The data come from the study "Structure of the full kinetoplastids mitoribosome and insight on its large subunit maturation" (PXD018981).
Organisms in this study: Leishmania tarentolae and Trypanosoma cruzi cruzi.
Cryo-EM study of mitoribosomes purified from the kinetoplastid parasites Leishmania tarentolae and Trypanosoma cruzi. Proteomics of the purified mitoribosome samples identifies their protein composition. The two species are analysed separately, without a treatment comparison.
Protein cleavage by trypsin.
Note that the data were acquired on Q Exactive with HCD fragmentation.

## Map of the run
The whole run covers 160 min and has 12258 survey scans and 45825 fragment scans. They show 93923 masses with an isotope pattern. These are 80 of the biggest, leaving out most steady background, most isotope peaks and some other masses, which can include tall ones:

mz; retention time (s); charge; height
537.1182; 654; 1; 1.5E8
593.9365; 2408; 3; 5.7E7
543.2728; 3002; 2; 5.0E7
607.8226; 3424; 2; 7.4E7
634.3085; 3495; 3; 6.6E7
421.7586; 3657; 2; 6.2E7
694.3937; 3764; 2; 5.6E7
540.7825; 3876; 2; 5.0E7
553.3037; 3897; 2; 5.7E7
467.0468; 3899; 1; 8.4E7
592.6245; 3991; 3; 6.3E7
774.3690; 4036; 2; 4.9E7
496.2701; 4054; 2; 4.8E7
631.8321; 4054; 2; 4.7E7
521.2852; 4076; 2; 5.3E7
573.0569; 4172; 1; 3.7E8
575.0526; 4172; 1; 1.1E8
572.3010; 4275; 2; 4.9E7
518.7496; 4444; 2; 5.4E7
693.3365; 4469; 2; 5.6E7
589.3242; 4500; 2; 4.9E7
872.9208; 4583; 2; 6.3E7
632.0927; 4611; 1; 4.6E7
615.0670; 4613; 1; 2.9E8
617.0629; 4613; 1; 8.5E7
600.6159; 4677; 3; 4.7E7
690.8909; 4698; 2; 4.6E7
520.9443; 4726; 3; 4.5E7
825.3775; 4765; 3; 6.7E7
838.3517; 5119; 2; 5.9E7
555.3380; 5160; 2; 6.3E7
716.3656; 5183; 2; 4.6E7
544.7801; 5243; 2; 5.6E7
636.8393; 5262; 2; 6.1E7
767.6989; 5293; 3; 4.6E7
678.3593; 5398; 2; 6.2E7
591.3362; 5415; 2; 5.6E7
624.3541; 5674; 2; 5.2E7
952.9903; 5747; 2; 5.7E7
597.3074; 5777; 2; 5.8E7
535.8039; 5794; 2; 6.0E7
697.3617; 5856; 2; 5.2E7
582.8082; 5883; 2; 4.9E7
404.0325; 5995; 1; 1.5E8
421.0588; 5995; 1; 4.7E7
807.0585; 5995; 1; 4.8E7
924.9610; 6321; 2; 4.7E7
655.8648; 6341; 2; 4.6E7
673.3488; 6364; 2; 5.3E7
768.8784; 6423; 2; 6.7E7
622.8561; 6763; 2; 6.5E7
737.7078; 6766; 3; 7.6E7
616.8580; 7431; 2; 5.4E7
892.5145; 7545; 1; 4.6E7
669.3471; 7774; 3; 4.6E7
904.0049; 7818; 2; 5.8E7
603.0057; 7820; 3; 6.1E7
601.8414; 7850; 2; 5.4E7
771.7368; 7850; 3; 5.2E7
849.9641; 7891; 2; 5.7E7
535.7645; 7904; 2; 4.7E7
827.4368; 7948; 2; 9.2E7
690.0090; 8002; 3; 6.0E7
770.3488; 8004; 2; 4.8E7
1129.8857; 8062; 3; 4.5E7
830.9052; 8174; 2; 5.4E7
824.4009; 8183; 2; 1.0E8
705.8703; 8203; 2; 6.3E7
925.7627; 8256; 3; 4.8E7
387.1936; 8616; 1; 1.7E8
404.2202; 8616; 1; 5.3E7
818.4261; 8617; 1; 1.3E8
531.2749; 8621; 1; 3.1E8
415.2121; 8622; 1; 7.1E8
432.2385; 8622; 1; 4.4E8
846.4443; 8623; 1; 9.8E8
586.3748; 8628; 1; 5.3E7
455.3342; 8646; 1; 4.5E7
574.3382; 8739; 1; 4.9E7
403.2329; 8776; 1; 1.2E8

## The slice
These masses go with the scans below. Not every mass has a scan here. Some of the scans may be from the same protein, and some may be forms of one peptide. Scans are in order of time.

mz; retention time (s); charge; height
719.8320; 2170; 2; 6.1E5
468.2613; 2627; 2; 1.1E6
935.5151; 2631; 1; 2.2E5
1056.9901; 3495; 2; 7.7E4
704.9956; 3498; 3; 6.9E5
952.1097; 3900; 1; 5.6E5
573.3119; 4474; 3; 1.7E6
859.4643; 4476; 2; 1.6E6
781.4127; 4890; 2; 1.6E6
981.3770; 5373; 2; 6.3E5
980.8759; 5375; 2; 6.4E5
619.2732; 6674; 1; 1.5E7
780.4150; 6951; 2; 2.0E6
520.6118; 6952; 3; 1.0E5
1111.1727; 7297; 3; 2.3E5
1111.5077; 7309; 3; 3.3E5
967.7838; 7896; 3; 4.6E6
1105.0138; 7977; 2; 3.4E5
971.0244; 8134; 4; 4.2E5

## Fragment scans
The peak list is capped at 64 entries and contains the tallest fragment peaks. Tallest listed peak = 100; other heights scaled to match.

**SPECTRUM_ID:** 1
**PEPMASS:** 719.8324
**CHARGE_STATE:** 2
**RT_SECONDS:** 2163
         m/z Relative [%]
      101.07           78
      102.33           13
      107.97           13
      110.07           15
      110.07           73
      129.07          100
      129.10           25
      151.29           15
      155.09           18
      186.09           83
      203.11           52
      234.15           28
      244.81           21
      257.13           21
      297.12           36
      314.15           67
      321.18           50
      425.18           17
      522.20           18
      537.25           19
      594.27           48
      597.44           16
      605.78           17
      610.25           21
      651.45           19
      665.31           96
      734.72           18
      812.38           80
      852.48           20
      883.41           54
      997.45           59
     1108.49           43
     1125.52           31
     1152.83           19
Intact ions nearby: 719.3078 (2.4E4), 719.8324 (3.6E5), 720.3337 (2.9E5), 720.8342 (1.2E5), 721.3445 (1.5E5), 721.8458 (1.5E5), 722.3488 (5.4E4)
Best candidate: GAGQQNAFAGSESSK (99%)
Assignments: {"101.07": "a2", "129.07": "b2", "129.10": "y1-H2O", "186.09": "b3", "234.15": "y2", "297.12": "b4-NH3", "314.15": "b4", "321.18": "y3", "425.18": "b5-NH3", "537.25": "y5", "594.27": "y6", "610.25": "b7-NH3", "665.31": "y7", "812.38": "y8", "883.41": "y9", "997.45": "y10", "1108.49": "y11-NH3", "1125.52": "y11"}

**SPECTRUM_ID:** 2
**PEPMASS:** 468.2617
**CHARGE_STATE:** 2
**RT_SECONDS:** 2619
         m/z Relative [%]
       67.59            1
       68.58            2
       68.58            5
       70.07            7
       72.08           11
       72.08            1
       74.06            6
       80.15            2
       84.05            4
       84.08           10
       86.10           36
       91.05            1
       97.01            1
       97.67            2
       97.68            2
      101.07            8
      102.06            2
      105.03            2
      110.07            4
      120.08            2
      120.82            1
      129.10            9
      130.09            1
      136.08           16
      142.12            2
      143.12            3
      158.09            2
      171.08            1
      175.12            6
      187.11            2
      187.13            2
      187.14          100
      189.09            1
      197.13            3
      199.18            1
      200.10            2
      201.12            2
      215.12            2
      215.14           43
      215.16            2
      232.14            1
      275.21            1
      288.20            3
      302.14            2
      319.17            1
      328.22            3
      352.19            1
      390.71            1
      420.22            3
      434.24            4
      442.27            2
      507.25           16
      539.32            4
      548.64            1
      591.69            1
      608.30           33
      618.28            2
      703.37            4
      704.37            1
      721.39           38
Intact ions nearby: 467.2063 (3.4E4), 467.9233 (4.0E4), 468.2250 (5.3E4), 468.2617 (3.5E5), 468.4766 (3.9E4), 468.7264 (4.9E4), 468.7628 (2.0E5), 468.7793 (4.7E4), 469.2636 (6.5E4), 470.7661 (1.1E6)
Best candidate: TLLTSTSGR (99%)
Assignments: {"74.06": "a1", "86.10": "imm. L/I", "158.09": "y1-NH3", "171.08": "internal TS-H2O", "175.12": "y1", "187.14": "a2", "189.09": "internal TS", "197.13": "b2-H2O", "215.14": "b2", "232.14": "y2", "302.14": "y3-NH3", "319.17": "y3", "328.22": "b3", "352.19": "y7-H2O²⁺", "420.22": "y4", "507.25": "y5", "608.30": "y6", "703.37": "y7-H2O", "721.39": "y7"}

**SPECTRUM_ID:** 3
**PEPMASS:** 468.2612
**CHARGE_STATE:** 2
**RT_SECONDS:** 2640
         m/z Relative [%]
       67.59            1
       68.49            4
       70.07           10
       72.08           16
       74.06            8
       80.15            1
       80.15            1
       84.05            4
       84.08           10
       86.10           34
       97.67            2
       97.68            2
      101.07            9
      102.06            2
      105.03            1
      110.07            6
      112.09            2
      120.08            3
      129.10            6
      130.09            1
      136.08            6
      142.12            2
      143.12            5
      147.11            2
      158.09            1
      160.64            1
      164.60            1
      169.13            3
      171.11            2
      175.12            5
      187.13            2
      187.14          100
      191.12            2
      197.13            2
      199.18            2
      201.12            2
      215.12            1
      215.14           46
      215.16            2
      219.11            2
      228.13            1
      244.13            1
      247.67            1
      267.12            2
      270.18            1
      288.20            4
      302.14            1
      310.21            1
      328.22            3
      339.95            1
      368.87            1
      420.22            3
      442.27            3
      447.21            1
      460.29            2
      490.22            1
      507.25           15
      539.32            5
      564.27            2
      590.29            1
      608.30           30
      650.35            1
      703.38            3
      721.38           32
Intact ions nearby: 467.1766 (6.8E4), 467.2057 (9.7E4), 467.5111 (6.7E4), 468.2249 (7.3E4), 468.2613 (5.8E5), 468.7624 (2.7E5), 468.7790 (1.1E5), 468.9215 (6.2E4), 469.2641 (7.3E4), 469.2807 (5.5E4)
The same precursor as scan 2 and at about the same time. Recurring here: that scan's b2, b3, y1, y4, y5, y6 and y7.
Best candidate: TLLTSTSGR (99%)
Assignments: {"74.06": "a1", "86.10": "imm. L/I", "112.09": "imm. R-NH3", "158.09": "y1-NH3", "175.12": "y1", "187.14": "a2", "197.13": "b2-H2O", "215.14": "b2", "302.14": "y3-NH3", "310.21": "b3-H2O", "328.22": "b3", "420.22": "y4", "490.22": "y5-NH3", "507.25": "y5", "590.29": "y6-H2O", "608.30": "y6", "703.38": "y7-H2O", "721.38": "y7"}

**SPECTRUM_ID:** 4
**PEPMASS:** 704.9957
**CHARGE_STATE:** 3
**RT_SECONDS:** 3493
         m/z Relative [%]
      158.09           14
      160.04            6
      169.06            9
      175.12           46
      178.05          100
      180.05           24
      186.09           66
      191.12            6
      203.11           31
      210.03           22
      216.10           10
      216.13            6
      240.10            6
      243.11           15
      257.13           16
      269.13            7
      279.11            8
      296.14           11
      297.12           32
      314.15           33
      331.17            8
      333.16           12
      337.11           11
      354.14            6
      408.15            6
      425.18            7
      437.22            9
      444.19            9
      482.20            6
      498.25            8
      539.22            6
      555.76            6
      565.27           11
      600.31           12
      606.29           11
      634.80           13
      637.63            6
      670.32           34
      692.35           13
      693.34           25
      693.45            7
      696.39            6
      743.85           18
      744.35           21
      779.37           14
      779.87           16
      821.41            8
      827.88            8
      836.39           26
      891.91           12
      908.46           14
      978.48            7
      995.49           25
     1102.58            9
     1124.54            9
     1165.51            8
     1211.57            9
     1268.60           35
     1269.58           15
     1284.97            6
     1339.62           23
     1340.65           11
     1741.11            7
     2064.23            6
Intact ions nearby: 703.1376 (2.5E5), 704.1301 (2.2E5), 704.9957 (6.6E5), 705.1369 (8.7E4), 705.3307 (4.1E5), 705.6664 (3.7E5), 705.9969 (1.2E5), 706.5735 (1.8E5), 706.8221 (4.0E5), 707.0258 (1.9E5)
Compared with scan 1, the neutral mass is about 674.32 Da heavier. Shared peaks include scan 1's b3 and b4. Shifted by that mass: that scan's y2 to 908.46 (y7 here), y3 to 995.49 (y8 here), y5 to 1211.57 (y10 here), y7 to 1339.62 (y12 here).
Best candidate: GAGQQNAFAGSESSKQQFDR (99%)
Assignments: {"158.09": "a3", "175.12": "y1", "186.09": "b3", "216.10": "internal AGS", "216.13": "internal SK", "243.11": "internal QN", "257.13": "internal QQ", "296.14": "b4-H2O", "297.12": "b4-NH3", "314.15": "b4", "333.16": "internal NAF", "425.18": "b5-NH3", "437.22": "y3", "498.25": "y8²⁺", "539.22": "b6-NH3", "565.27": "y4", "606.29": "y10²⁺", "634.80": "y11²⁺", "670.32": "y12²⁺", "693.34": "y5", "743.85": "y13²⁺", "744.35": "y13²⁺+i", "779.37": "y14²⁺", "779.87": "y14²⁺+i", "827.88": "y15-NH3²⁺", "836.39": "y15²⁺", "891.91": "y16-NH3²⁺", "908.46": "y7", "978.48": "y8-NH3", "995.49": "y8", "1124.54": "y9", "1211.57": "y10", "1339.62": "y12"}

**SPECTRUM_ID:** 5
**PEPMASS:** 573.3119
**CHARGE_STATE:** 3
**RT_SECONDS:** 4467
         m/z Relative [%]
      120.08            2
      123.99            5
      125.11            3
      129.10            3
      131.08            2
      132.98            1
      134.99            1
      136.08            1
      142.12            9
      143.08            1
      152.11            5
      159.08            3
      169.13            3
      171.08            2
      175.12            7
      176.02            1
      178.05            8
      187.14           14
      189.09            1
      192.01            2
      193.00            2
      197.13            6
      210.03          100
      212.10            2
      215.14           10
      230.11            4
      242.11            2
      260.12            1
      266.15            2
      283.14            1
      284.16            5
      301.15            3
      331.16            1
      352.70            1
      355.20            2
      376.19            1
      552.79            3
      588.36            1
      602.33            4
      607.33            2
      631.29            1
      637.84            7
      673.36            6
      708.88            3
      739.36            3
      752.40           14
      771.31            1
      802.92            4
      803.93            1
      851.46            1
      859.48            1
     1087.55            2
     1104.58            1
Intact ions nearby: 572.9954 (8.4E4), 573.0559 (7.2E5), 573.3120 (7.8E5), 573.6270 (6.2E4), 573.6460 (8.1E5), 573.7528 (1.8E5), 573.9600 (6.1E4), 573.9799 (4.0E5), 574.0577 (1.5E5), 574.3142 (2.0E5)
Best candidate: LTSAAAVSSAAAESAVRR (99%)
Assignments: {"175.12": "y1", "187.14": "a2", "197.13": "b2-H2O", "212.10": "internal SAA-H2O", "215.14": "b2", "230.11": "internal SAA", "242.11": "internal TSA-H2O", "260.12": "internal TSA", "284.16": "b3-H2O", "301.15": "internal SAAA", "331.16": "internal TSAA", "355.20": "b4-H2O", "552.79": "y11²⁺", "588.36": "y5", "602.33": "y12²⁺", "637.84": "y13²⁺", "673.36": "y14²⁺", "708.88": "y15²⁺", "752.40": "y16²⁺", "802.92": "y17²⁺", "1087.55": "y11-NH3", "1104.58": "y11"}

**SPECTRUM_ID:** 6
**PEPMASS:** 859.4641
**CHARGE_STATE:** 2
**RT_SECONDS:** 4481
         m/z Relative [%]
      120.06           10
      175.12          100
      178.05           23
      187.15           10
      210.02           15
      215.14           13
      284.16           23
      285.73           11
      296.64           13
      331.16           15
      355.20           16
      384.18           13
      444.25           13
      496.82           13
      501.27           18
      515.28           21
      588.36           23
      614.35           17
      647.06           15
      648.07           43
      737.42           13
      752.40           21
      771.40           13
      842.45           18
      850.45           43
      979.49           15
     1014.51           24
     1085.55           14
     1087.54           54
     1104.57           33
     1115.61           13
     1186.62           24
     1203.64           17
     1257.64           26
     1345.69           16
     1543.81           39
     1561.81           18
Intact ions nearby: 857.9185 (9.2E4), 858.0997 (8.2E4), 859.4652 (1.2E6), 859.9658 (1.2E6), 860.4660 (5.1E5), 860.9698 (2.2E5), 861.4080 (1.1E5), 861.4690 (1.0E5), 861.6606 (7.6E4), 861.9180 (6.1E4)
Same neutral mass as scan 5, in a different charge state and at about the same time. The peaks in common include that scan's b2, y1, y5, y11 and y16²⁺.
Best candidate: LTSAAAVSSAAAESAVRR (90%)
Assignments: {"175.12": "y1", "187.15": "a2", "215.14": "b2", "284.16": "b3-H2O", "331.16": "internal TSAA", "355.20": "b4-H2O", "444.25": "b5", "515.28": "b6", "588.36": "y5", "614.35": "b7", "752.40": "y16²⁺", "771.40": "y7-NH3", "842.45": "y8-NH3", "850.45": "precursor-H2O²⁺", "1087.54": "y11-NH3", "1104.57": "y11", "1186.62": "y12-NH3", "1203.64": "y12", "1257.64": "y13-NH3", "1345.69": "y14", "1543.81": "b17"}

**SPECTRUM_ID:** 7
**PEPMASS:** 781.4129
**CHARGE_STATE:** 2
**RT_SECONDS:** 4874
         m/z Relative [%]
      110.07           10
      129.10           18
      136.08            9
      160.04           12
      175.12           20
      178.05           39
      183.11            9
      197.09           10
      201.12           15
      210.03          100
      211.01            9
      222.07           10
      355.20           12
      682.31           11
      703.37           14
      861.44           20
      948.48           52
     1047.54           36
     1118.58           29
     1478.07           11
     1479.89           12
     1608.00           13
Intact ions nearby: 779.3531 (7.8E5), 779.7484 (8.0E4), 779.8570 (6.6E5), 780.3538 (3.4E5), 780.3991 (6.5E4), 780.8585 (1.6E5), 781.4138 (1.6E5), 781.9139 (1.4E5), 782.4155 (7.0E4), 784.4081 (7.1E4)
Relative to scan 6, this peptide measures about 156.10 Da lighter. Shared peaks include that scan's y1. Moved by the same mass: that scan's y11 to 948.48 (y10 here), y12 to 1047.54 (y11 here).
Best candidate: LTSAAAVSSAAAESAVR (90%)
Assignments: {"175.12": "y1", "355.20": "b4-H2O", "703.37": "y7", "861.44": "y9", "948.48": "y10", "1047.54": "y11", "1118.58": "y12"}

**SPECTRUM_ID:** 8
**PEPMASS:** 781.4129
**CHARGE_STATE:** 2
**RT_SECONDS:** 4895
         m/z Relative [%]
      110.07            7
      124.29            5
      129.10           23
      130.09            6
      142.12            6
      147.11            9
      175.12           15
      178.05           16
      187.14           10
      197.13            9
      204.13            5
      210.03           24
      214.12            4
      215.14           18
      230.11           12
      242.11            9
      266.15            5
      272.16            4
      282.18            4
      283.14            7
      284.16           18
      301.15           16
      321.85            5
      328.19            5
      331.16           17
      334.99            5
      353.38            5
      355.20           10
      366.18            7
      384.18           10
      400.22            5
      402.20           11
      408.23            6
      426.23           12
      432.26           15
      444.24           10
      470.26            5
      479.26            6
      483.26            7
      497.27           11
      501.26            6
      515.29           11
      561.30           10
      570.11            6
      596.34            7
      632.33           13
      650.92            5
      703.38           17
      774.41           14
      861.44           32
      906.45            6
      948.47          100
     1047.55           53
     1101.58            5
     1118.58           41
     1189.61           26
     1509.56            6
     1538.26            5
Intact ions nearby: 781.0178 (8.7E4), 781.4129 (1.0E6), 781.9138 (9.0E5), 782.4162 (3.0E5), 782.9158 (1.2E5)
Same precursor as scan 7 and at about the same time. The peaks in common include scan 7's y1, y7, y9, y10, y11 and y12.
Best candidate: LTSAAAVSSAAAESAVR (99%)
Assignments: {"175.12": "y1", "187.14": "a2", "197.13": "b2-H2O", "214.12": "internal AAA", "215.14": "b2", "230.11": "internal SAA", "284.16": "b3-H2O", "301.15": "internal SAAA", "331.16": "internal TSAA", "355.20": "b4-H2O", "426.23": "b5-H2O", "432.26": "y4", "444.24": "b5", "497.27": "b6-H2O", "515.29": "b6", "561.30": "y5", "596.34": "b7-H2O", "632.33": "y6", "703.38": "y7", "774.41": "y8", "861.44": "y9", "948.47": "y10", "1047.55": "y11", "1118.58": "y12", "1189.61": "y13"}

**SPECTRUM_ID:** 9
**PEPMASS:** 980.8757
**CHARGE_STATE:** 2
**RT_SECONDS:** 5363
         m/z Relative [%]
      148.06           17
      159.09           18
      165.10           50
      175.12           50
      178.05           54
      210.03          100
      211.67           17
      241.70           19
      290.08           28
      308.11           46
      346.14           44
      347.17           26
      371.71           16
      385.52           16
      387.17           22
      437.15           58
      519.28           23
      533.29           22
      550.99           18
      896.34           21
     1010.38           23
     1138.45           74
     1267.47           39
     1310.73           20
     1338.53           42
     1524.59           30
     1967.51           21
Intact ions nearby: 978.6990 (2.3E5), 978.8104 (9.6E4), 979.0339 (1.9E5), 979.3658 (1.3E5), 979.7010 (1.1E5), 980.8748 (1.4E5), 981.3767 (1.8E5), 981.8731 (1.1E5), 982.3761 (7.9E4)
Best candidate: FC(+57.02)EWAEGADC(+57.02)SSDVGDR (99%)
Assignments: {"159.09": "imm. W", "175.12": "y1", "290.08": "internal C(+57.02)E", "308.11": "b2", "347.17": "y3", "387.17": "internal EWA", "437.15": "b3", "1010.38": "y9", "1138.45": "y11", "1267.47": "y12", "1338.53": "y13", "1524.59": "y14"}

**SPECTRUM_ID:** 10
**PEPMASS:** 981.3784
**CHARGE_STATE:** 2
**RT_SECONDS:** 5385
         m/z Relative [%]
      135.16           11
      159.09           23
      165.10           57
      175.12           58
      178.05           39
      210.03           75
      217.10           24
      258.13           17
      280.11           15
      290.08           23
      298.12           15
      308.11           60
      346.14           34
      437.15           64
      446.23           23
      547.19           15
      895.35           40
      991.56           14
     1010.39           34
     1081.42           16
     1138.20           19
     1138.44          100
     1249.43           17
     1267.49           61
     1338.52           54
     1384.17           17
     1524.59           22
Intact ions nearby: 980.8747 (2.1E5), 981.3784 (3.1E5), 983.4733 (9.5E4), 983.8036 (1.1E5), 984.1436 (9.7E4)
Best candidate: FC(+57.02)EWAEGADC(+57.02)SSDVGDR isolated at M+1 (99%)
Assignments: {"159.09": "imm. W", "175.12": "y1", "258.13": "internal WA", "280.11": "a2", "290.08": "internal C(+57.02)E", "308.11": "b2", "437.15": "b3", "446.23": "y4", "895.35": "y8", "1010.39": "y9", "1081.42": "y10", "1138.44": "y11", "1267.49": "y12", "1338.52": "y13", "1524.59": "y14"}

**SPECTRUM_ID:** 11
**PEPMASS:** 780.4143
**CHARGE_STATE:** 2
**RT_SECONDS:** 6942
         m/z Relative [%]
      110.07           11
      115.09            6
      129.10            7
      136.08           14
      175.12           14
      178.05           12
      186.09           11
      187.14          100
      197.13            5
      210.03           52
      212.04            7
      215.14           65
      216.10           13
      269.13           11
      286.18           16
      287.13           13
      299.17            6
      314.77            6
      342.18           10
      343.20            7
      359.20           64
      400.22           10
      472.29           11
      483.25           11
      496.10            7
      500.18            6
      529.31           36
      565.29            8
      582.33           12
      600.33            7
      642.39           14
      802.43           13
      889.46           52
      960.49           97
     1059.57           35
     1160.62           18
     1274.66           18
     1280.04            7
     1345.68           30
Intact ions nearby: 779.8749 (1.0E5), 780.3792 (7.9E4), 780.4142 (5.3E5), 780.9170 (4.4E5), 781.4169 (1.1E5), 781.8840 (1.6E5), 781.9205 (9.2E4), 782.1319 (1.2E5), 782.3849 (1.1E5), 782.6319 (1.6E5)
Best candidate: TLANTVASC(+57.02)IGLPSR (99%)
Assignments: {"175.12": "y1", "186.09": "internal AN", "187.14": "a2", "197.13": "b2-H2O", "215.14": "b2", "216.10": "internal NT", "269.13": "internal ANT-H2O", "286.18": "b3", "287.13": "internal ANT", "299.17": "internal LAN", "342.18": "y3-NH3", "359.20": "y3", "400.22": "b4", "472.29": "y4", "483.25": "b5-H2O", "529.31": "y5", "582.33": "b6-H2O", "600.33": "b6", "642.39": "y6", "802.43": "y7", "889.46": "y8", "960.49": "y9", "1059.57": "y10", "1160.62": "y11", "1274.66": "y12", "1345.68": "y13"}

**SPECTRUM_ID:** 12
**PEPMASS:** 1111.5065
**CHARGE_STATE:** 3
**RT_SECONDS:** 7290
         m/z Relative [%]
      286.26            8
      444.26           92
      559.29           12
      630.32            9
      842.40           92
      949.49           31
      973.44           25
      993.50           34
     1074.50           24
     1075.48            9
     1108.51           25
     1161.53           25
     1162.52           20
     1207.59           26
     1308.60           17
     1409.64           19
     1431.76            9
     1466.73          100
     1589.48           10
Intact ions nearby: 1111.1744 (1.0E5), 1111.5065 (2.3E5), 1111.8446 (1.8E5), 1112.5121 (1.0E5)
Best candidate: QHPIMAVATPSTAC(+57.02)AEADATFSTMPDADPATR isolated at M+1 (90%)
Assignments: {"444.26": "y4", "559.29": "y5", "630.32": "y6", "842.40": "y8", "949.49": "b9", "973.44": "y9", "1074.50": "y10", "1161.53": "y11", "1308.60": "y12", "1409.64": "y13"}

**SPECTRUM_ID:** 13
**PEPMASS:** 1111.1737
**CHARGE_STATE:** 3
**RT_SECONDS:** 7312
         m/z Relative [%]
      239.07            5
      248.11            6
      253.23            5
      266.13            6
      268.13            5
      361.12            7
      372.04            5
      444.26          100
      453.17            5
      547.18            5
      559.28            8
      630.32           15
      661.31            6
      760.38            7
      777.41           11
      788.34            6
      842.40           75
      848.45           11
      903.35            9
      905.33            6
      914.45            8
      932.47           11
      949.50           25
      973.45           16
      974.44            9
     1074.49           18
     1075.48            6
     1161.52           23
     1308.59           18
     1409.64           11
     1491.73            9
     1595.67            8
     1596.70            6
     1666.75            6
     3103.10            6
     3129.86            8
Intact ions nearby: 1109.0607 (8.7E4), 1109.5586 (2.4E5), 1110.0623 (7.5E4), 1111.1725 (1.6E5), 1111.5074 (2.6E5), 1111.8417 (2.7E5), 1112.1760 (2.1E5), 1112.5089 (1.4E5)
Best candidate: QHPIMAVATPSTAC(+57.02)AEADATFSTMPDADPATR (90%)
Assignments: {"248.11": "b2-H2O", "266.13": "b2", "444.26": "y4", "559.28": "y5", "630.32": "y6", "661.31": "b6-NH3", "760.38": "b7-NH3", "777.41": "b7", "842.40": "y8", "848.45": "b8", "932.47": "b9-NH3", "949.50": "b9", "973.45": "y9", "1074.49": "y10", "1161.52": "y11", "1308.59": "y12", "1409.64": "y13", "1666.75": "y16"}

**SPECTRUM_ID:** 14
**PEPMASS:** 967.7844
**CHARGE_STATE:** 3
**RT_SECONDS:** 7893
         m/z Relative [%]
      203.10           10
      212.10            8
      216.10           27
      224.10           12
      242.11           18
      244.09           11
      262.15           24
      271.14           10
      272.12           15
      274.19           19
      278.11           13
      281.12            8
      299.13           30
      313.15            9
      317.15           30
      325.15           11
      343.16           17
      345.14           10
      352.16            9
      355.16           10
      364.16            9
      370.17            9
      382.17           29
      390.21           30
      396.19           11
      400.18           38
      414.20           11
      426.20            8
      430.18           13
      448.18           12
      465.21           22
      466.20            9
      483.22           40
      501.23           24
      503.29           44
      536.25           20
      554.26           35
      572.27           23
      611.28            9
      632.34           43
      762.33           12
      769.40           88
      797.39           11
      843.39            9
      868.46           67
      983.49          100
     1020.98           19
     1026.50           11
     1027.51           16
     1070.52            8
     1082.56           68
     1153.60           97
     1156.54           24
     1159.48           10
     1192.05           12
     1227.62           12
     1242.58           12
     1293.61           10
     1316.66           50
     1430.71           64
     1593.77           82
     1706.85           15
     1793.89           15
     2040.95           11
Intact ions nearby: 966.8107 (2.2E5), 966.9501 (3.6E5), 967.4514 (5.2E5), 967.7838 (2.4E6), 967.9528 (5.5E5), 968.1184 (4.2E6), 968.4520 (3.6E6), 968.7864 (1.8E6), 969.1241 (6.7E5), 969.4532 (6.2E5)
Best candidate: SAGTTTAGDVSC(+57.02)SIYNYAVDVHELQSR (99%)
Assignments: {"203.10": "internal TT", "216.10": "b3", "244.09": "internal AGD", "262.15": "y2", "272.12": "internal GDV", "278.11": "internal YN", "299.13": "b4-H2O", "317.15": "b4", "343.16": "internal AGDV", "345.14": "internal TAGD", "352.16": "internal DVH", "390.21": "y3", "400.18": "b5-H2O", "501.23": "b6-H2O", "503.29": "y4", "572.27": "b7-H2O", "632.34": "y5", "762.33": "b9", "769.40": "y6", "797.39": "y13²⁺", "843.39": "b10-H2O", "868.46": "y7", "983.49": "y8", "1020.98": "y17²⁺", "1070.52": "y18²⁺", "1082.56": "y9", "1153.60": "y10", "1156.54": "y20²⁺", "1192.05": "y21²⁺", "1242.58": "y22²⁺", "1316.66": "y11", "1430.71": "y12", "1593.77": "y13", "1706.85": "y14", "1793.89": "y15", "2040.95": "y17"}

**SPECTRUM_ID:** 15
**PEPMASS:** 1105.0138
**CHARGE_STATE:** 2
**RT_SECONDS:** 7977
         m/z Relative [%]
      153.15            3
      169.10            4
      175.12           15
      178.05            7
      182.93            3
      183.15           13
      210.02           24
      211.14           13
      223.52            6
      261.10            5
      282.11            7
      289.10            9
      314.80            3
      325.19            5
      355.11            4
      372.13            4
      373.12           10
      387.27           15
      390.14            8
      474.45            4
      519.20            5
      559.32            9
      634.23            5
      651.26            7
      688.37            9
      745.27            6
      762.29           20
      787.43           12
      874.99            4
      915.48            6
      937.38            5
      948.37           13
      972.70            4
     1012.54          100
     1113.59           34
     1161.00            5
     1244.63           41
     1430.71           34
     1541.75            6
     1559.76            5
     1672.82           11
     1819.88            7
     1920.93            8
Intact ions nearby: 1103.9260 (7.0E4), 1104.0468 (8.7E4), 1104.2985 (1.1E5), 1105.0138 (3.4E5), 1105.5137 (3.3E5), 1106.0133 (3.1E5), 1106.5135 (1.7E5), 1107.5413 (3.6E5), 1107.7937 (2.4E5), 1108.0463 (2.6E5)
Best candidate: QC(+57.02)TFNQWMTPGAVEGDVLR (99%)
Assignments: {"175.12": "y1", "261.10": "a2", "289.10": "b2", "325.19": "internal PGAV", "372.13": "b3-H2O", "373.12": "b3-NH3", "387.27": "y3", "390.14": "b3", "519.20": "b4-H2O", "559.32": "y5", "634.23": "b5-NH3", "651.26": "b5", "688.37": "y6", "762.29": "b6-NH3", "787.43": "y7", "915.48": "y9", "948.37": "b7-NH3", "1012.54": "y10", "1113.59": "y11", "1244.63": "y12", "1430.71": "y13", "1541.75": "y14-NH3", "1672.82": "y15", "1819.88": "y16", "1920.93": "y17"}

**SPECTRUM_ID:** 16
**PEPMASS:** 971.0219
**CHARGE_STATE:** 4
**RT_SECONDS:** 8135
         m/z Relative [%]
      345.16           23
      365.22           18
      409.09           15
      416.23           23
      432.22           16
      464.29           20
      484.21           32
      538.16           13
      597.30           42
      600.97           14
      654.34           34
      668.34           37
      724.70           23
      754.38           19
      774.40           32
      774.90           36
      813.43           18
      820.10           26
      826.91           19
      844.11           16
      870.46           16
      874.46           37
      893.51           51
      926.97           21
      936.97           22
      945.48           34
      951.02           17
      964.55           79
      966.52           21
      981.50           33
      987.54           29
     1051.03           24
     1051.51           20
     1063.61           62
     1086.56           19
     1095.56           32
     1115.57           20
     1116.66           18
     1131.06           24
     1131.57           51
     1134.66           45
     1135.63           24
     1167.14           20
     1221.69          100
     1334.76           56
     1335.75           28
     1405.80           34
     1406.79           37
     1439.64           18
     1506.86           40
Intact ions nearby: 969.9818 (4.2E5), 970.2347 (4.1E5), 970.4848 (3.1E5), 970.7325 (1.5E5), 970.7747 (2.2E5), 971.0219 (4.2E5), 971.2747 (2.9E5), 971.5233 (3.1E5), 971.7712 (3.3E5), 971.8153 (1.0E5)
Best candidate: TTSGHIAPRPLSSQNPSSAAASAALTALSAVATAKEVFAK isolated at M+1 (90%)
Assignments: {"365.22": "y3", "464.29": "y4", "484.21": "b5", "597.30": "b6", "654.34": "b20³⁺", "668.34": "b7", "754.38": "b24³⁺", "774.40": "b15²⁺", "774.90": "b15²⁺+i", "893.51": "y8", "936.97": "b19-NH3²⁺", "945.48": "b19²⁺", "964.55": "y9", "966.52": "precursor-NH3⁴⁺", "987.54": "y21-NH3²⁺", "1051.03": "b22-H2O²⁺", "1051.51": "b22-NH3²⁺", "1063.61": "y10", "1086.56": "b23-H2O²⁺", "1095.56": "b23²⁺", "1131.06": "b24²⁺", "1134.66": "y11", "1167.14": "y25²⁺", "1221.69": "y12", "1334.76": "y13", "1405.80": "y14", "1506.86": "y15"}

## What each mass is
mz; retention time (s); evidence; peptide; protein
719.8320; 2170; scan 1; GAGQQNAFAGSESSK; Uncharacterized protein (A0A640KEA1)
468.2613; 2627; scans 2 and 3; TLLTSTSGR; Uncharacterized protein (A0A640KEA1)
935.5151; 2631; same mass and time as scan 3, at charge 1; TLLTSTSGR; Uncharacterized protein (A0A640KEA1)
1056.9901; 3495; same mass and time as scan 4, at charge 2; GAGQQNAFAGSESSKQQFDR; Uncharacterized protein (A0A640KEA1)
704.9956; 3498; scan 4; GAGQQNAFAGSESSKQQFDR; Uncharacterized protein (A0A640KEA1)
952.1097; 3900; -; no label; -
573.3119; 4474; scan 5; LTSAAAVSSAAAESAVRR; Uncharacterized protein (A0A640KEA1)
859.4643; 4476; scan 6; LTSAAAVSSAAAESAVRR; Uncharacterized protein (A0A640KEA1)
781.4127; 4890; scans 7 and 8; LTSAAAVSSAAAESAVR; Uncharacterized protein (A0A640KEA1)
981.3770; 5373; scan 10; FC(+57.02)EWAEGADC(+57.02)SSDVGDR isolated at M+1; Uncharacterized protein (A0A640KEA1)
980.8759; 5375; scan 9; FC(+57.02)EWAEGADC(+57.02)SSDVGDR; Uncharacterized protein (A0A640KEA1)
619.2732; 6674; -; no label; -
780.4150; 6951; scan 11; TLANTVASC(+57.02)IGLPSR; Uncharacterized protein (A0A640KEA1)
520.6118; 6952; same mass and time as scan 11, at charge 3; TLANTVASC(+57.02)IGLPSR; Uncharacterized protein (A0A640KEA1)
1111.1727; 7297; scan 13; QHPIMAVATPSTAC(+57.02)AEADATFSTMPDADPATR; Uncharacterized protein (A0A640KEA1)
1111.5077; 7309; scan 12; QHPIMAVATPSTAC(+57.02)AEADATFSTMPDADPATR isolated at M+1; Uncharacterized protein (A0A640KEA1)
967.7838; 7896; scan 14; SAGTTTAGDVSC(+57.02)SIYNYAVDVHELQSR; Uncharacterized protein (A0A640KEA1)
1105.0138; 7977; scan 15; QC(+57.02)TFNQWMTPGAVEGDVLR; Uncharacterized protein (A0A640KEA1)
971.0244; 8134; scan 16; TTSGHIAPRPLSSQNPSSAAASAALTALSAVATAKEVFAK isolated at M+1; Uncharacterized protein (A0A640KEA1)

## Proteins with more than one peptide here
- Scans 1, 2, 3, 4, 5, 6, 7, 8, 9, 10, 11, 12, 13, 14, 15 and 16: 11 peptides of Uncharacterized protein (LtaPh_1604200, A0A640KEA1). These scans cover residues 93-159, 227-235, 242-256, 301-340, 382-401, 445-471 and 609-627 of its 821 residues.